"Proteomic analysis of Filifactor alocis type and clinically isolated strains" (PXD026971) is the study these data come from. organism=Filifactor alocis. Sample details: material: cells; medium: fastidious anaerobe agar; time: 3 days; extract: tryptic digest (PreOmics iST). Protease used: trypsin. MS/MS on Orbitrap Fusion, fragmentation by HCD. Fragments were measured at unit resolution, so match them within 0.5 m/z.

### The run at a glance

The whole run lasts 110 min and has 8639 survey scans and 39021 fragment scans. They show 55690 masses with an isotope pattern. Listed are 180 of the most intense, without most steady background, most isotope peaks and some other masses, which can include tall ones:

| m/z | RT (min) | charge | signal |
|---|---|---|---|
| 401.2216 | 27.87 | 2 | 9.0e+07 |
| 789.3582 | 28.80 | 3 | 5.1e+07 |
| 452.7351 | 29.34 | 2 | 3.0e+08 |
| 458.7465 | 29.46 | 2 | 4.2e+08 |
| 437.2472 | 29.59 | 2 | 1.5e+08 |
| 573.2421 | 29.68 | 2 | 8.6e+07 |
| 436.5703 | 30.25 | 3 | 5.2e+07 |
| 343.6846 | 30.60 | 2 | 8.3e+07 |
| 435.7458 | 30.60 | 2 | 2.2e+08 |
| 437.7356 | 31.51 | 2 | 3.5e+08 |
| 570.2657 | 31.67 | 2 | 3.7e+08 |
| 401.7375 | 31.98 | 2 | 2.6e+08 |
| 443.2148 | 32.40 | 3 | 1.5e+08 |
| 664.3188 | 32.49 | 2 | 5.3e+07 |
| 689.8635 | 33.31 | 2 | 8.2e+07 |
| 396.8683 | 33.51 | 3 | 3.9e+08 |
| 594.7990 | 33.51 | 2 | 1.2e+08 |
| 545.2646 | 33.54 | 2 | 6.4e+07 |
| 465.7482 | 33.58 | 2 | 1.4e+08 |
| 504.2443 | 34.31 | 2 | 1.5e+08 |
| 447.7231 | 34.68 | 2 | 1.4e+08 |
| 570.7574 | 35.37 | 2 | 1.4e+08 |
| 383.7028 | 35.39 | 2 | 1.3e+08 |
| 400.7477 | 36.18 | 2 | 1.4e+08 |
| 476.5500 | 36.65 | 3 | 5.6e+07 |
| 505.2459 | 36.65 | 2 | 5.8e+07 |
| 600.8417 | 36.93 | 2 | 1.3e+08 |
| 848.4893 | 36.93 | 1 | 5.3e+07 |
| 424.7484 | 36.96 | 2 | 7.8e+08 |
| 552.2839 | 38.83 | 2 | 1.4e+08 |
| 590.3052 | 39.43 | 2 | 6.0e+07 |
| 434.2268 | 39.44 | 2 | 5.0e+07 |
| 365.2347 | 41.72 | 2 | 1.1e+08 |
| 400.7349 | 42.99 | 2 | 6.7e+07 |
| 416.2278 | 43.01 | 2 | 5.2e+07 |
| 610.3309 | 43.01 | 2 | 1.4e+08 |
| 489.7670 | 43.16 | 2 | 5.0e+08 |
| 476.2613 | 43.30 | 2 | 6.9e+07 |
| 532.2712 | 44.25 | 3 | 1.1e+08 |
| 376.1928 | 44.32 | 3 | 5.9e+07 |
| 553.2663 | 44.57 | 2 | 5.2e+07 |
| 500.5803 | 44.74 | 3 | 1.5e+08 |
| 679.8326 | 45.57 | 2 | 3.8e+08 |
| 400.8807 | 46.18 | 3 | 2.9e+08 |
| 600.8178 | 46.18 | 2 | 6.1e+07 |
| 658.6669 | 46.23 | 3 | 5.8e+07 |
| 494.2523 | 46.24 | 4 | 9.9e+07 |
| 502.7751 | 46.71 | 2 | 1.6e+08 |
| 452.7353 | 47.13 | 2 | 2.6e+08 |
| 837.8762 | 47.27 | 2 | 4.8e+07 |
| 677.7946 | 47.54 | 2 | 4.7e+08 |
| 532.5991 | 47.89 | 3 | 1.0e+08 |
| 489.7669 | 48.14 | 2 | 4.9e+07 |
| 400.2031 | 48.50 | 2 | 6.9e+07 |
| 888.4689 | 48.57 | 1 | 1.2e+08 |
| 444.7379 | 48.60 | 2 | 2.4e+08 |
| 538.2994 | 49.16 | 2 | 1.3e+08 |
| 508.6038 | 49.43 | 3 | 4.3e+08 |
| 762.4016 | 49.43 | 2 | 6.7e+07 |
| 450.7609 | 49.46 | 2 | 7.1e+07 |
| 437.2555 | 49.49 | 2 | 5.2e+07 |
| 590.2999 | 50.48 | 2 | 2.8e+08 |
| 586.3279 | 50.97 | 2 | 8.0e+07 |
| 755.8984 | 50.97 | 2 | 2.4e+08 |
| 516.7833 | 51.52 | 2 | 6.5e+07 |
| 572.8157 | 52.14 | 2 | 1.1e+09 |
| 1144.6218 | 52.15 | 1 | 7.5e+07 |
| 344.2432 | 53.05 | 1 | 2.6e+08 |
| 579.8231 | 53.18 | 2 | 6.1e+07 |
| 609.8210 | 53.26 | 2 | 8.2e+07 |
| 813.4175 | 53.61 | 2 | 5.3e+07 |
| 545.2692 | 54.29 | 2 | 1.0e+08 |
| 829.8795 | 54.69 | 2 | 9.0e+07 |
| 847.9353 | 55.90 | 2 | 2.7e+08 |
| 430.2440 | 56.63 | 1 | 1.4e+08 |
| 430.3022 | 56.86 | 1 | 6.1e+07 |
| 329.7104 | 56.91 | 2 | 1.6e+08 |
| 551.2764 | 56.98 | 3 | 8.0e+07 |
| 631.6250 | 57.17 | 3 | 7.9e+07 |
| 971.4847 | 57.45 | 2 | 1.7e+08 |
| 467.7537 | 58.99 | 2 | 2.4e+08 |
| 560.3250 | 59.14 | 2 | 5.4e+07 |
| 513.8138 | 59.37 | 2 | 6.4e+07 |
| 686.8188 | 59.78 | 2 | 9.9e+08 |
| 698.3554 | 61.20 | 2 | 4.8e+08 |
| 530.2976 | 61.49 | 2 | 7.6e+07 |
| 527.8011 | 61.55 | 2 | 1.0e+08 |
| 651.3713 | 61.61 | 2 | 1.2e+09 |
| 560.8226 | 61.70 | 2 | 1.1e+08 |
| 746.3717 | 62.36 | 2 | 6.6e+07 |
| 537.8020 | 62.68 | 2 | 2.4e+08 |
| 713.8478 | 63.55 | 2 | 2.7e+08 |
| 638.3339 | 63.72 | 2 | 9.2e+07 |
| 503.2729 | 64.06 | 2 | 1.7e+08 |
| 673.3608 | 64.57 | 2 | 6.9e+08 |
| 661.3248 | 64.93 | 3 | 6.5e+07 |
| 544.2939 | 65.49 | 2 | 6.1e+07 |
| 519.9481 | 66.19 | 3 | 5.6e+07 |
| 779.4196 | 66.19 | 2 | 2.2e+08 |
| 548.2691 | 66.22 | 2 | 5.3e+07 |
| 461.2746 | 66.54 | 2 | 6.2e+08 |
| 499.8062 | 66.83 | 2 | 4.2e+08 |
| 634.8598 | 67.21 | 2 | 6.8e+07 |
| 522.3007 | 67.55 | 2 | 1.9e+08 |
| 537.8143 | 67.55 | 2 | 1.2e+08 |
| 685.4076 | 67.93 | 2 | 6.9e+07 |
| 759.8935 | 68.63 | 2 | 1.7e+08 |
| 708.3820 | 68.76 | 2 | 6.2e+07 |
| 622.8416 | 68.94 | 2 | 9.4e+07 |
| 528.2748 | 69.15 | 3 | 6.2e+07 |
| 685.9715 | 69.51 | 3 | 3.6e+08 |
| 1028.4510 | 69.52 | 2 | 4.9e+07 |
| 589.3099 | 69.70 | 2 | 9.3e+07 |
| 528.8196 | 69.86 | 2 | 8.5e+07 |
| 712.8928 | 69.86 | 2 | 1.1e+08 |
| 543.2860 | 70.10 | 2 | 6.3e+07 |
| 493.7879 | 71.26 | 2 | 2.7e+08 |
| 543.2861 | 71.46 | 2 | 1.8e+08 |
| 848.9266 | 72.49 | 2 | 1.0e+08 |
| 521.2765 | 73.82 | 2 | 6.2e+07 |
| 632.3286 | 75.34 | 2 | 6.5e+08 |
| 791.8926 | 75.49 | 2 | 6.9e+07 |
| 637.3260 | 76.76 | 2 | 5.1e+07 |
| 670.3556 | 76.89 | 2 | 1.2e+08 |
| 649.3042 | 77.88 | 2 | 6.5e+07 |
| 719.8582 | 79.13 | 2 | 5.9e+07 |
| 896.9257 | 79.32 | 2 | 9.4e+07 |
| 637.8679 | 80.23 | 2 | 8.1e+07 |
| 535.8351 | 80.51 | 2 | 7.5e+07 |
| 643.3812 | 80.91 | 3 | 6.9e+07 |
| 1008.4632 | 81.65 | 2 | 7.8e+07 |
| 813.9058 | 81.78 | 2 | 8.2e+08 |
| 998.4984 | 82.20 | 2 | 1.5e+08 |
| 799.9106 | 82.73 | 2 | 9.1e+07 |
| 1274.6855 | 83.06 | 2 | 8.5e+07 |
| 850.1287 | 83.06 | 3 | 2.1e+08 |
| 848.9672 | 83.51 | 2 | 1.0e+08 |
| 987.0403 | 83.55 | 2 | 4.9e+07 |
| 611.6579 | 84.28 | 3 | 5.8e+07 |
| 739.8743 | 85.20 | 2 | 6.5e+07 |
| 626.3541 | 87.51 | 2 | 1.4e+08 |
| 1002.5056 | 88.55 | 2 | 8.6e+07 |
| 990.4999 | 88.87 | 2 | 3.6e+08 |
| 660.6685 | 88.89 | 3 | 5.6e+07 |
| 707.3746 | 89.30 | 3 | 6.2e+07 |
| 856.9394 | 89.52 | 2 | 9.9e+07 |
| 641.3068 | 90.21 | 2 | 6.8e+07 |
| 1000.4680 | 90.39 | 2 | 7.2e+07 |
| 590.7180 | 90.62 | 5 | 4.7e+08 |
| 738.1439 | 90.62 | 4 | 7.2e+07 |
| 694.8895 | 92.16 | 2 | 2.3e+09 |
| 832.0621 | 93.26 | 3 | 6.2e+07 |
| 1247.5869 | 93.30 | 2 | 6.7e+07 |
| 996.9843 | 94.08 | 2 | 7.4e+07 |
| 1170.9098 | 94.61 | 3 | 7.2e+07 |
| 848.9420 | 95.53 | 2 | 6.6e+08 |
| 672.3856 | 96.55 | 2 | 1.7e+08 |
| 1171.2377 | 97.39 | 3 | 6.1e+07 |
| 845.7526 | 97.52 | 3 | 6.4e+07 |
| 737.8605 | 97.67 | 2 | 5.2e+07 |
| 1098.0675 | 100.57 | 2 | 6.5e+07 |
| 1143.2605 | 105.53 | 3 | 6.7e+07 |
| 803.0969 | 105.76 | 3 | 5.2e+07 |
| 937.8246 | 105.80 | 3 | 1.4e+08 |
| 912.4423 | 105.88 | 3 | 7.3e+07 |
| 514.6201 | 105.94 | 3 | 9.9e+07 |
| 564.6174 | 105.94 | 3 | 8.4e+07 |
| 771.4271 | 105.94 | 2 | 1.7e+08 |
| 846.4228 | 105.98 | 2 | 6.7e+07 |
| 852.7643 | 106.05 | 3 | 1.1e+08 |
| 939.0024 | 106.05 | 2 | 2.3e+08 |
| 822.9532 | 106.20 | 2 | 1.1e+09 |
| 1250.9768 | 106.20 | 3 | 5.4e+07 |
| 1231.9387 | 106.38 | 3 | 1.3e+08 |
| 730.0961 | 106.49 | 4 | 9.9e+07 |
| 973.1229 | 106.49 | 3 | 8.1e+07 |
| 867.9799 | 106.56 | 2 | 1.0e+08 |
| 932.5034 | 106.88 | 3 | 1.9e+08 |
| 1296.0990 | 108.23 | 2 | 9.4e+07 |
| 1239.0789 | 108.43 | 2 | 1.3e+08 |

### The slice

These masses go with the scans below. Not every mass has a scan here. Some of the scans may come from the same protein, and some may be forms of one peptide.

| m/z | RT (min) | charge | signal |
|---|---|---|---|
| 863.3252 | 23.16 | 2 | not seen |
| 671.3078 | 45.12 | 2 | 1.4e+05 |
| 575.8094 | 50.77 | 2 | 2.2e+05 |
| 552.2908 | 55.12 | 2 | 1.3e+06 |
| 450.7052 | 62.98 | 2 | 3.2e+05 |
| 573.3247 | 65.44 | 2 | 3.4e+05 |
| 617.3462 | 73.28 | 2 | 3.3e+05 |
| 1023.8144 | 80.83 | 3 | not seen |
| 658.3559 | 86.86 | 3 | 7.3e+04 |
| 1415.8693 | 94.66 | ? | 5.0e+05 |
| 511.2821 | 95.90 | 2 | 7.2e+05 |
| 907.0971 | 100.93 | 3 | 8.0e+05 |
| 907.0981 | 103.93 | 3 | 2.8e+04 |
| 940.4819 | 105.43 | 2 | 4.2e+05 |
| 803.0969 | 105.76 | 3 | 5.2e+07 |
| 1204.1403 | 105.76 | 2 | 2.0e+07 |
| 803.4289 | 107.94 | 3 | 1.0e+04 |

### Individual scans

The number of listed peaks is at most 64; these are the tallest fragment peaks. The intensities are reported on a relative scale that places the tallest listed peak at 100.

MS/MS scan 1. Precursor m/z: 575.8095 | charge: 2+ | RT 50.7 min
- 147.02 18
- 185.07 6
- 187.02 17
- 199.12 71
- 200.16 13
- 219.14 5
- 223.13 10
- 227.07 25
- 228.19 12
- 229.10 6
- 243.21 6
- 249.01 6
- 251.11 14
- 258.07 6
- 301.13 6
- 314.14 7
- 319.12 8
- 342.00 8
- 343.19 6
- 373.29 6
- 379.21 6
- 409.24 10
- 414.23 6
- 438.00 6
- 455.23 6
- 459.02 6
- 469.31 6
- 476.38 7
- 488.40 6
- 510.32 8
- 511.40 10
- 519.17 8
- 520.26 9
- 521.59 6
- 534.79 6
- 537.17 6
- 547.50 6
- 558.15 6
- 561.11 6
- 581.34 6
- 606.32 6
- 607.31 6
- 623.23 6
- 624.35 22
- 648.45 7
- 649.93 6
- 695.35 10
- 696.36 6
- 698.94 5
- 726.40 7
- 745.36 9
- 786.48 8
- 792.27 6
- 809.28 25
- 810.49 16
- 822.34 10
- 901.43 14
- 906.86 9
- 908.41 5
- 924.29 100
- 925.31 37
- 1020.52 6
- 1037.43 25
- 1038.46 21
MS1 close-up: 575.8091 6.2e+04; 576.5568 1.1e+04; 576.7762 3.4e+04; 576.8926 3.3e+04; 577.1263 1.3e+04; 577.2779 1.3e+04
Peptide call: ILDNASQYVK
How sure: 99%
Other possibilities: none in contention
Fragment annotation:
ion	m/z
y1	147.02
a2	199.12
b2	227.07
a3	314.14
b3	342.00
y3	409.24
b4-H2O	438.00
y4-NH3	520.26
y4	537.17
y5-H2O	606.32
y5-NH3	607.31
y5	624.35
y6	695.35
y6 M+1	696.36
y7-NH3	792.27
y7	809.28
y8	924.29
y8 M+1	925.31
y9-NH3	1020.52
y9	1037.43

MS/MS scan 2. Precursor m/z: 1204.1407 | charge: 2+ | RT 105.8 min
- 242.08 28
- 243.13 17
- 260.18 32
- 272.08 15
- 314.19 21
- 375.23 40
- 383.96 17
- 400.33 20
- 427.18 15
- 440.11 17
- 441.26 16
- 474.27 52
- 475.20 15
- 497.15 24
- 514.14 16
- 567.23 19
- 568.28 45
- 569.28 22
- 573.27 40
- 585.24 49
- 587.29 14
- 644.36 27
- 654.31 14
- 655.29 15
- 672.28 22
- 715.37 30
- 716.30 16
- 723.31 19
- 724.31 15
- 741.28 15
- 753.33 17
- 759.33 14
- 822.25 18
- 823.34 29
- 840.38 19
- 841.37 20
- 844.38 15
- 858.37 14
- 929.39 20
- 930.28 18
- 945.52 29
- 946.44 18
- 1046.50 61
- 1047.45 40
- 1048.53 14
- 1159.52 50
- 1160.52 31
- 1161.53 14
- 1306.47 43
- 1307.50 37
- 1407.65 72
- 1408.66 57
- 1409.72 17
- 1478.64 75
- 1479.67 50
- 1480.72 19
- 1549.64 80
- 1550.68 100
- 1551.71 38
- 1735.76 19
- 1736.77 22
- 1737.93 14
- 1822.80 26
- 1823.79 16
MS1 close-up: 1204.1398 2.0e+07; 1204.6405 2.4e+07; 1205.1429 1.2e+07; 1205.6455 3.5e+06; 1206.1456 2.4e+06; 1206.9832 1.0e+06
Peptide call: SALQNASSVAATFLTTEAAVVDIK
How sure: 99%
Other possibilities: none in contention
Fragment annotation:
ion	m/z
y2-H2O	242.08
y2	260.18
b3	272.08
y3	375.23
b4	400.33
y4	474.27
y4 M+1	475.20
b5-NH3	497.15
b5	514.14
b6-H2O	567.23
b6-NH3	568.28
b6-NH3 M+1	569.28
y5	573.27
b6	585.24
y6	644.36
b7-H2O	654.31
b7-NH3	655.29
b7	672.28
y7	715.37
y7 M+1	716.30
b8-H2O	741.28
b8	759.33
b9-H2O	840.38
b9-NH3	841.37
y8	844.38
b9	858.37
b10	929.39
y9	945.52
y9 M+1	946.44
y10	1046.50
y10 M+1	1047.45
y11	1159.52
y11 M+1	1160.52
y12	1306.47
y12 M+1	1307.50
y13	1407.65
y13 M+1	1408.66
y14	1478.64
y14 M+1	1479.67
y15	1549.64
y17	1735.76
y17 M+1	1736.77
y18	1822.80
y18 M+1	1823.79

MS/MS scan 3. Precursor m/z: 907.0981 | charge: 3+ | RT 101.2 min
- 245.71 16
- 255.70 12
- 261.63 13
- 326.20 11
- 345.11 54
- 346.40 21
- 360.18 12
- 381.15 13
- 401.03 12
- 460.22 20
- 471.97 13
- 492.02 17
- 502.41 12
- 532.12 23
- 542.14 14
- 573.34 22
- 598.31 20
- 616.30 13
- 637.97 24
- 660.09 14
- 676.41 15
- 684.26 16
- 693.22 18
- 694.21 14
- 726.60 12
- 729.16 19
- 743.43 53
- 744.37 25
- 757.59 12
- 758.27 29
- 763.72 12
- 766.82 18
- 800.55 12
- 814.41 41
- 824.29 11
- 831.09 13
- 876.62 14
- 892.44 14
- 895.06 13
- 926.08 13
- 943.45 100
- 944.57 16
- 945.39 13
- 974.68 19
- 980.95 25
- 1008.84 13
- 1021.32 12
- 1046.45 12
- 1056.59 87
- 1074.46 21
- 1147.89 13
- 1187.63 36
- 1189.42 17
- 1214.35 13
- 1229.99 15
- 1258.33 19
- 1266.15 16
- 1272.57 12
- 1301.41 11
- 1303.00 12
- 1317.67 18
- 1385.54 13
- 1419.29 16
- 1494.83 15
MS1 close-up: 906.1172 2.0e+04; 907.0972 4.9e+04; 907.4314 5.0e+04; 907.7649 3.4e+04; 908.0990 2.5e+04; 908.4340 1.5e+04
Peptide call: GM[+15.9949]GFDAFREEYVNMIEAGIIDPTK
How sure: 90%
Other possibilities: GMGFDAFREEYVNM[+15.9949]IEAGIIDPTK 5%
Fragment annotation for the leading candidate:
ion	m/z
y3	345.11
a4	381.15
y4	460.22
y5	573.34
y7	743.43
y7 M+1	744.37
b13²⁺	766.82
y8	814.41
y9	943.45
y9 M+1	944.57
y10	1056.59
b19²⁺	1074.46
y11	1187.63
y22²⁺	1258.33

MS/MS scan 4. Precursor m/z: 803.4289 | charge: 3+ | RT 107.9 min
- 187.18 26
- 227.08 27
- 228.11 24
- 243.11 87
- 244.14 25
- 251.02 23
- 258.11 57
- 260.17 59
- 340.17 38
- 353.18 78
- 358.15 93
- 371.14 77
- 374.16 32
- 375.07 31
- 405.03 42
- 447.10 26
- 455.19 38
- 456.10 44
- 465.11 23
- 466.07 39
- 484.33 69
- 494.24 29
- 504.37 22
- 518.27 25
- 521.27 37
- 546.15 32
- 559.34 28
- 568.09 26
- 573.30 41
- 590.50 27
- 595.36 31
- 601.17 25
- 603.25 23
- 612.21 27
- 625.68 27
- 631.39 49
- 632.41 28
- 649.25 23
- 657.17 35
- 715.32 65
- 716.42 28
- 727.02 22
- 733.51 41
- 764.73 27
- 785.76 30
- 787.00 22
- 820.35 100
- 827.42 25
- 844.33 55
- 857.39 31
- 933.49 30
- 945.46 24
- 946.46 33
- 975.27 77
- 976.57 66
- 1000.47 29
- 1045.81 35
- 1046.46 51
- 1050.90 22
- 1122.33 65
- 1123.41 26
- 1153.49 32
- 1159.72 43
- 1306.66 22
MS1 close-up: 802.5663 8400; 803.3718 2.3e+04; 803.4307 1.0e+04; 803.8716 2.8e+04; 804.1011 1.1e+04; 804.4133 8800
Peptide call: SALQNASSVAATFLTTEAAVVDIK at M+1
How sure: 90%
Other possibilities: none in contention
Fragment annotation:
ion	m/z
y2	260.17
y7²⁺ or y3-NH3	358.15
y5	573.30
y7	715.32
y7 M+1	716.42
y8-NH3	827.42
y8	844.33
y9	945.46
b11	1000.47
y10	1046.46
y11	1159.72
y12	1306.66

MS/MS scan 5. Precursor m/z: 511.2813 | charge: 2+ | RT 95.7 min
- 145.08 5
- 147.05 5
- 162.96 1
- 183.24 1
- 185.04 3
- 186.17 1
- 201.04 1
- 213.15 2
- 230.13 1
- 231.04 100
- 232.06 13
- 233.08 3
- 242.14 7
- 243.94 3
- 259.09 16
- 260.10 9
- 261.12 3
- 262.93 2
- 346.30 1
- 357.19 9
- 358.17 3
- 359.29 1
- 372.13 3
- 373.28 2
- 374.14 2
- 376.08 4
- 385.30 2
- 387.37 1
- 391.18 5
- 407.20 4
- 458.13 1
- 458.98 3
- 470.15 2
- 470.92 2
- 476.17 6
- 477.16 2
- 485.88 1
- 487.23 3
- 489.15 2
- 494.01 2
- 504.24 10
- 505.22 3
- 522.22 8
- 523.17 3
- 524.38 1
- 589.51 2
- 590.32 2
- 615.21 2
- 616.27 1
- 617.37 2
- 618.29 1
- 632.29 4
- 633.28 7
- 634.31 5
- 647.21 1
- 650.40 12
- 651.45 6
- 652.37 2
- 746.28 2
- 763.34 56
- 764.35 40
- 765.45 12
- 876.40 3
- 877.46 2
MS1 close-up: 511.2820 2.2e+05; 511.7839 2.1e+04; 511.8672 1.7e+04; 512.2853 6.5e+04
Peptide call: unassigned

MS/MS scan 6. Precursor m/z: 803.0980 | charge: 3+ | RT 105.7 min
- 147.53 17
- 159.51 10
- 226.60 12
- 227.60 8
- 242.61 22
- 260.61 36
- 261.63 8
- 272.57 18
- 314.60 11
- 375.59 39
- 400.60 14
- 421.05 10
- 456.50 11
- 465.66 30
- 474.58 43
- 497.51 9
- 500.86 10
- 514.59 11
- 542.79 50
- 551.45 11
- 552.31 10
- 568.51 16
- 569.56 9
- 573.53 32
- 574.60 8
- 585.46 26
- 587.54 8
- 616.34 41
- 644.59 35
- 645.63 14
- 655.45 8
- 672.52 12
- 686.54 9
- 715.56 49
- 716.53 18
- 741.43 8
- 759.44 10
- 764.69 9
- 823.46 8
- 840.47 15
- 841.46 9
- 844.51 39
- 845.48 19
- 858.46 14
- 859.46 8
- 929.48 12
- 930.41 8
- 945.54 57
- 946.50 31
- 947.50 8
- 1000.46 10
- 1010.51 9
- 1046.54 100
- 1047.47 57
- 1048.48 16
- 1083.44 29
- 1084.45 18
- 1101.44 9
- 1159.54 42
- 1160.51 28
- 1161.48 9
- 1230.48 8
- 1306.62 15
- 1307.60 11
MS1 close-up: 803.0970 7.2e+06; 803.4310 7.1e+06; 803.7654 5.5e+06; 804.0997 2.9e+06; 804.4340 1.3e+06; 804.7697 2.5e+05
Same neutral mass as scan 2, at another charge and at about the same time. Shared peaks include that scan's y4, y5, y6, y7, y8, y9, y10 and y11.
Peptide call: SALQNASSVAATFLTTEAAVVDIK
How sure: 99%
Other possibilities: none in contention
Fragment annotation:
ion	m/z
y2	260.61
y3	375.59
b10²⁺	465.66
y4	474.58
b5	514.59
b12²⁺	551.45
b6-NH3	568.51
y5	573.53
y5 M+1	574.60
b6	585.46
y6	644.59
y6 M+1	645.63
b7-NH3	655.45
b7	672.52
y7	715.56
y7 M+1	716.53
b8-H2O	741.43
b8	759.44
y8	844.51
y8 M+1	845.48
b9	858.46
b9 M+1	859.46
b10	929.48
b10 M+1	930.41
y9	945.54
y9 M+1	946.50
y10	1046.54
y10 M+1	1047.47
y11	1159.54
y11 M+1	1160.51

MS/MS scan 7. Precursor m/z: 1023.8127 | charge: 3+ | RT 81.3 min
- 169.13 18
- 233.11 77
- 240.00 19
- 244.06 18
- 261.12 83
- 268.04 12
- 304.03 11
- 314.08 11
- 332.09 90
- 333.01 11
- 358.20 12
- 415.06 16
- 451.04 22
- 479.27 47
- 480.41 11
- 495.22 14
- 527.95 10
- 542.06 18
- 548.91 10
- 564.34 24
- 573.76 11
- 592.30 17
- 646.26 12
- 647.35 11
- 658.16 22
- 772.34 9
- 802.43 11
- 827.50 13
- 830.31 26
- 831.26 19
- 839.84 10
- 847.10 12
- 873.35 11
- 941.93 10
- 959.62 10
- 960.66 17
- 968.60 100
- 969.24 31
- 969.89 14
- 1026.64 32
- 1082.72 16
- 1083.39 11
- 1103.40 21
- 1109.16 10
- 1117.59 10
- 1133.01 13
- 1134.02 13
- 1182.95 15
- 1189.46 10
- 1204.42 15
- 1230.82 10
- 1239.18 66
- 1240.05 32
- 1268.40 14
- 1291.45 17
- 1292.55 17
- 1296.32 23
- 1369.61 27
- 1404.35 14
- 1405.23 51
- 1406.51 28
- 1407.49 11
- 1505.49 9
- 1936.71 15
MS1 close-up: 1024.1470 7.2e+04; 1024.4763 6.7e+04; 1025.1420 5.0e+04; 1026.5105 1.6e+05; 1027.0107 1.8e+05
Peptide call: no peptide assigned

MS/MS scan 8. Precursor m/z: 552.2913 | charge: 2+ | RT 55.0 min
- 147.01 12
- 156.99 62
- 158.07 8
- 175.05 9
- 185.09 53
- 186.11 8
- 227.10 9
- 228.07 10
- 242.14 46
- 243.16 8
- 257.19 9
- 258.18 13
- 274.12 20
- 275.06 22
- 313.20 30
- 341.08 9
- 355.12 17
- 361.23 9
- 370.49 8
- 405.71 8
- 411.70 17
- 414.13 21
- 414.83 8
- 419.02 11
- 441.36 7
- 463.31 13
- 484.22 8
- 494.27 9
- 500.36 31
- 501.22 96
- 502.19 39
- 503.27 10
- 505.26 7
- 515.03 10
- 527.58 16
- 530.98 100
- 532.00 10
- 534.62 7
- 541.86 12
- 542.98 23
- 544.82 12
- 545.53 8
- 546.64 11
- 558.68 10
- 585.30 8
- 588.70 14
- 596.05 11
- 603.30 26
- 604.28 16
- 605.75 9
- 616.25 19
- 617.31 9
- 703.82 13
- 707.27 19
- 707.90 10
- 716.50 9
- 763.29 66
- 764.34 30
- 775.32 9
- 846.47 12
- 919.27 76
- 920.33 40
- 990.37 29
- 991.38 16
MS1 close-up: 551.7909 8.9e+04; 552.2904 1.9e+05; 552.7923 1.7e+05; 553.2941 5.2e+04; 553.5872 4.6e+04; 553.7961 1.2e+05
Peptide call: unknown

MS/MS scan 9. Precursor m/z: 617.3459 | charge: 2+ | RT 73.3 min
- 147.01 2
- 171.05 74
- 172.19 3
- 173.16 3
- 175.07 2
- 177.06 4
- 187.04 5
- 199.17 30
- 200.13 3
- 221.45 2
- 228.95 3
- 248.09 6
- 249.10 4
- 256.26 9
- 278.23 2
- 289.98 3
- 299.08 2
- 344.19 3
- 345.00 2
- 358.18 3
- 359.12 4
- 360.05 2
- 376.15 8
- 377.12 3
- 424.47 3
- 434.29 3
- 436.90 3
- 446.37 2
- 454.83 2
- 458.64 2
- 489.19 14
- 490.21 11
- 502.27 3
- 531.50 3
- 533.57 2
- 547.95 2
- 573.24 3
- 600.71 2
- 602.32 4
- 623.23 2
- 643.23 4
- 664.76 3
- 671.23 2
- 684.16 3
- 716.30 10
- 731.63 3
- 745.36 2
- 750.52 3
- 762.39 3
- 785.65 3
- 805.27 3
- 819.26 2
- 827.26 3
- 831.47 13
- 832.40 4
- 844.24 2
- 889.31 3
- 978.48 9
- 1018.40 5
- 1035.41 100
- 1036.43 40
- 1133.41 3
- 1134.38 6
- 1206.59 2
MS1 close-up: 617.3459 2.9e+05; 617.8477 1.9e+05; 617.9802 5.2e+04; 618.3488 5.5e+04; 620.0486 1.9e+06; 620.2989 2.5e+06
Peptide call: VVGFDNILQTK
How sure: 99%
Other possibilities: none in contention
Fragment annotation:
ion	m/z
y1	147.01
a2	171.05
b2	199.17
y2	248.09
b3	256.26
y3-H2O	358.18
y3	376.15
y3 M+1	377.12
y4	489.19
y5	602.32
y6	716.30
b7	745.36
y7	831.47
y7 M+1	832.40
y8	978.48
y9-NH3	1018.40
y9	1035.41
y9 M+1	1036.43

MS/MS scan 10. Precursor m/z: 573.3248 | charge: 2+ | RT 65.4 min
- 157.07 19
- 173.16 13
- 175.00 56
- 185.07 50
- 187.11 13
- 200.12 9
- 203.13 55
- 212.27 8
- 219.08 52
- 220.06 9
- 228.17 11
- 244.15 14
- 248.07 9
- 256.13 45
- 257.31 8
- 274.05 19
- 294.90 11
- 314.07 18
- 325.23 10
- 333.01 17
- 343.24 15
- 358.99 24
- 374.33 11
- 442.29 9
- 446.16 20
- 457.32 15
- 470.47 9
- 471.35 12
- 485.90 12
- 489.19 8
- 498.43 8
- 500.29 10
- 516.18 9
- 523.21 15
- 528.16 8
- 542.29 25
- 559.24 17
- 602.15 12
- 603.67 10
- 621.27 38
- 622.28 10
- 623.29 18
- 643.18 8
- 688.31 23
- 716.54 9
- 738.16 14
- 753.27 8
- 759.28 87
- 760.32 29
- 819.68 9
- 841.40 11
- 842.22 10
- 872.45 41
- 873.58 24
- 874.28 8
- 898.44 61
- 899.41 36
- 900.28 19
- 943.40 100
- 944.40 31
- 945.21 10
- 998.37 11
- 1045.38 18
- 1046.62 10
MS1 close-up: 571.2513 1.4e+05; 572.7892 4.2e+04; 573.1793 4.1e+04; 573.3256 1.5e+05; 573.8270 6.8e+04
Peptide call: TTAIAEIIGEK
How sure: 99%
Other possibilities: none in contention
Fragment annotation:
ion	m/z
a2	175.00
b2-H2O	185.07
b2	203.13
b3-H2O	256.13
b3	274.05
y3	333.01
y4	446.16
y5	559.24
y6	688.31
y7	759.28
y7 M+1	760.32
y8	872.45
y8 M+1	873.58
y9	943.40
y9 M+1	944.40

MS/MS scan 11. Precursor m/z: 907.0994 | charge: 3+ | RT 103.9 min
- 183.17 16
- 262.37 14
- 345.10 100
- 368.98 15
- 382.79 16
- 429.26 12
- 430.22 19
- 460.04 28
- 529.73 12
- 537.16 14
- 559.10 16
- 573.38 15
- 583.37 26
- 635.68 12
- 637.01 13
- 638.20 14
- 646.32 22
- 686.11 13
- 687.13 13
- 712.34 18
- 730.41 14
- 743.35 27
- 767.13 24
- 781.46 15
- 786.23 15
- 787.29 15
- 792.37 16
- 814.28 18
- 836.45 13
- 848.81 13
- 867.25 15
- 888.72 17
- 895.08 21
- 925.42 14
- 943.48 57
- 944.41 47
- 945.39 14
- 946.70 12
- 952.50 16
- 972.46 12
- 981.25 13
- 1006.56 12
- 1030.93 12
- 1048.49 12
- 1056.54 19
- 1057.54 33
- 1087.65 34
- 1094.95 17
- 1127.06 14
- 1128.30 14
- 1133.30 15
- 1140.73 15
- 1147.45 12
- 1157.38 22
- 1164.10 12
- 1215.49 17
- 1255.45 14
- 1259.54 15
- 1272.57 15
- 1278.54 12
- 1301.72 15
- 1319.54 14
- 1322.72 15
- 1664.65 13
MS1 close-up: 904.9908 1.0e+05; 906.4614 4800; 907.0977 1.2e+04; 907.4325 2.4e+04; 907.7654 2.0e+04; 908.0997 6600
The same precursor as scan 3, but 3 min later. The peaks in common include scan 3's b13²⁺, y3, y4, y5, y7, y9 and y10.
Peptide call: GM[+15.9949]GFDAFREEYVNMIEAGIIDPTK
How sure: 85%
Other possibilities: GMGFDAFREEYVNM[+15.9949]IEAGIIDPTK 15%
Fragment annotation for the leading candidate:
ion	m/z
y3	345.10
y4	460.04
y5	573.38
y7	743.35
b13²⁺	767.13
y8 or y21-H2O³⁺	814.28
b15²⁺	888.72
y9-H2O	925.42
y9	943.48
y10	1056.54
b23-NH3²⁺ or b23-H2O²⁺	1278.54
y12	1301.72
b11	1319.54
y23-H2O²⁺	1322.72

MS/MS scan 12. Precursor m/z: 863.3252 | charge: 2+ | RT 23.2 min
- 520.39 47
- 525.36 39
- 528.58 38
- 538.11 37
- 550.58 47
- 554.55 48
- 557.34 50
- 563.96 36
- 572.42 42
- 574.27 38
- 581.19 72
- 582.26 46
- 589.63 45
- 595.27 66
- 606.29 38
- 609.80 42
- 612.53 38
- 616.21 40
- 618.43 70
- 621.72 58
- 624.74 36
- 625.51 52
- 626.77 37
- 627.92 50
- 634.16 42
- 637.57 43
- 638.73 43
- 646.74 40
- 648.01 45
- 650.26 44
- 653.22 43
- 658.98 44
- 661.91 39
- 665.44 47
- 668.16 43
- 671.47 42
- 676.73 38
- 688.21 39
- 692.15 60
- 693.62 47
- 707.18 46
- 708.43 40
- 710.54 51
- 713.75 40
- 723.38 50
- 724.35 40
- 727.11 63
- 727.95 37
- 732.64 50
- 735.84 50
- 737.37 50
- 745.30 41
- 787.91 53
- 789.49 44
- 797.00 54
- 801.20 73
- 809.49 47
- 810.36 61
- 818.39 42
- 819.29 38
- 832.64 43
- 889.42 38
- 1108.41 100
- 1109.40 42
Peptide call: unassigned

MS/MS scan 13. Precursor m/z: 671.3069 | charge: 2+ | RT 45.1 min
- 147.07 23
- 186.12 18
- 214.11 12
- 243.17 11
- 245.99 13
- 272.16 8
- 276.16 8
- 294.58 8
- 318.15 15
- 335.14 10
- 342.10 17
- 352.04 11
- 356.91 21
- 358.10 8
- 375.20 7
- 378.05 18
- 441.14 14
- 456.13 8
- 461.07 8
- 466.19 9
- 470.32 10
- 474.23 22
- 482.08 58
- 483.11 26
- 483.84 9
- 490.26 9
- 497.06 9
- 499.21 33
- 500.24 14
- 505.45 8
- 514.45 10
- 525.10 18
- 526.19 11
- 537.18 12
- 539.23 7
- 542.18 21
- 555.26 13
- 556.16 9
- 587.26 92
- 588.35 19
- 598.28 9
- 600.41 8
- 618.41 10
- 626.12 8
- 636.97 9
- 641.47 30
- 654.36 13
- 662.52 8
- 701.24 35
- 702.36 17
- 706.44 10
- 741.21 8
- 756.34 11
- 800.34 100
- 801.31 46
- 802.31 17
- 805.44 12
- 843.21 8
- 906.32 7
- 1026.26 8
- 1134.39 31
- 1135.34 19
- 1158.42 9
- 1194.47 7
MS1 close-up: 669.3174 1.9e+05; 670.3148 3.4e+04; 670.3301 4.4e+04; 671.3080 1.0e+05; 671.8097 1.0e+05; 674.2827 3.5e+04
Peptide call: not identified

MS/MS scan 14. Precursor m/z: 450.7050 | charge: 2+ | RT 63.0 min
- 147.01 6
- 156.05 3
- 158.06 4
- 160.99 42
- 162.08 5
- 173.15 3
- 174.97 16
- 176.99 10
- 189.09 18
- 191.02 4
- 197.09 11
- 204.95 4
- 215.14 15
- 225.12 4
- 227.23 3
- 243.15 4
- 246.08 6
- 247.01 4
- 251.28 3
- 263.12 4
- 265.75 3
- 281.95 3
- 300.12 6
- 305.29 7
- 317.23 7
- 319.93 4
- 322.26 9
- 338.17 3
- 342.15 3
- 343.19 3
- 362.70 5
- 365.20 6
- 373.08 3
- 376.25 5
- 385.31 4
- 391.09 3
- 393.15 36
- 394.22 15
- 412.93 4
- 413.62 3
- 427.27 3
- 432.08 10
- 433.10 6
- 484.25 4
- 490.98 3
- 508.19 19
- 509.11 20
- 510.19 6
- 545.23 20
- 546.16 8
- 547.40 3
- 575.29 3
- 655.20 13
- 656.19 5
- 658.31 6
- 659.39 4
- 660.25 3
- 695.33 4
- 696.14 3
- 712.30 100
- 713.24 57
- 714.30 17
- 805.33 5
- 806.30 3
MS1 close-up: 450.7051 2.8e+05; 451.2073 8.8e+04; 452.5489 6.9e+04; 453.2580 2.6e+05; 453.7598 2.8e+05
Peptide call: GMGFDAFR
How sure: 99%
Other possibilities: none in contention
Fragment annotation:
ion	m/z
y1-NH3	158.06
a2	160.99
y1	174.97
b2	189.09
b3	246.08
y2	322.26
y3 or b4	393.15
y4 or b5	508.19
y5	655.20
y5 M+1	656.19
y6-NH3	695.33
y6	712.30
y6 M+1	713.24

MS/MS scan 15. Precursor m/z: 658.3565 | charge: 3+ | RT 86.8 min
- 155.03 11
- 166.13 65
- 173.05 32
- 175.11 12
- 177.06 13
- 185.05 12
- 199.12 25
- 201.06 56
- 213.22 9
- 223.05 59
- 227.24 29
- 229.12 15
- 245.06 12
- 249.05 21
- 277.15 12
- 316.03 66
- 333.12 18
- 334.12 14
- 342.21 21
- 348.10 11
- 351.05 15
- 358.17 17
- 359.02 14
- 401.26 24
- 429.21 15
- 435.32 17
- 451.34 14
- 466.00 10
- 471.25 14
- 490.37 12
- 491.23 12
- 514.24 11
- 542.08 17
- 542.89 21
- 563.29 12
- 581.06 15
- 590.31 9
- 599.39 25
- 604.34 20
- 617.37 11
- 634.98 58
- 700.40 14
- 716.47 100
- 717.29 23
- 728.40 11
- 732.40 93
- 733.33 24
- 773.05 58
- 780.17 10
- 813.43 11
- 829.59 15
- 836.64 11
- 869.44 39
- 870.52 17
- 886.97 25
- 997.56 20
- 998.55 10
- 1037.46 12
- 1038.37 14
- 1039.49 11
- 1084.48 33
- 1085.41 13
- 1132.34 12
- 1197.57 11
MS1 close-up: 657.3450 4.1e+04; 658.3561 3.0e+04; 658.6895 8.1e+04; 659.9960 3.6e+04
Peptide call: AEDILYALSQHPAIYLR
How sure: 99%
Other possibilities: none in contention
Fragment annotation:
ion	m/z
a2	173.05
y1	175.11
b2	201.06
b3	316.03
b4	429.21
y7²⁺	435.32
y3	451.34
a5	514.24
y9²⁺	542.89
y10²⁺	599.39
y5-H2O	617.37
y11²⁺	634.98
y12²⁺	716.47
y6	732.40
y6 M+1	733.33
y13²⁺	773.05
y14²⁺	829.59
y7	869.44
y7 M+1	870.52
y15²⁺	886.97
y8	997.56
y8 M+1	998.55
y9	1084.48
y9 M+1	1085.41
y10	1197.57

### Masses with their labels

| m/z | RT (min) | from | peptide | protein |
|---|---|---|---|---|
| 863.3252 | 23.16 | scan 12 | unlabelled | - |
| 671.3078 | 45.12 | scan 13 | unlabelled | - |
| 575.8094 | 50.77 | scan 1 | ILDNASQYVK | sun |
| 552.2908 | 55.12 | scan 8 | unlabelled | - |
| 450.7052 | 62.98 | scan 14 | GMGFDAFR | groEL |
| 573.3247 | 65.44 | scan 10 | TTAIAEIIGEK | sun |
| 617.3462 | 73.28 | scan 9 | VVGFDNILQTK | sun |
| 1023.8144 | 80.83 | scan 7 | unlabelled | - |
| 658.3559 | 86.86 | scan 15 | AEDILYALSQHPAIYLR | sun |
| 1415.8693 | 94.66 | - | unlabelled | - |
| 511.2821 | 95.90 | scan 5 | unlabelled | - |
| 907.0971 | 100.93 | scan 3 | GM[+15.9949]GFDAFREEYVNMIEAGIIDPTK (site uncertain) | groEL |
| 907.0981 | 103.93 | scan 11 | GM[+15.9949]GFDAFREEYVNMIEAGIIDPTK (site uncertain) | groEL |
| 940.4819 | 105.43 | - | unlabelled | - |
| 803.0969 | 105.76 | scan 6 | SALQNASSVAATFLTTEAAVVDIK | groEL |
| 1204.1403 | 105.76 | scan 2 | SALQNASSVAATFLTTEAAVVDIK | groEL |
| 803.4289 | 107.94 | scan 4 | SALQNASSVAATFLTTEAAVVDIK at M+1 | groEL |

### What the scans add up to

- Scans 1, 9, 10 and 15: 4 peptides of 16S rRNA (cytosine(967)-C(5))-methyltransferase (sun, D6GS87). These scans cover residues 167-183, 208-218, 267-277 and 362-371 of its 440 residues.
- Scans 2, 3, 4, 6, 11 and 14: 3 peptides of Chaperonin GroEL (groEL, D6GT67). These scans cover residues 474-497 and 501-524 of its 540 residues.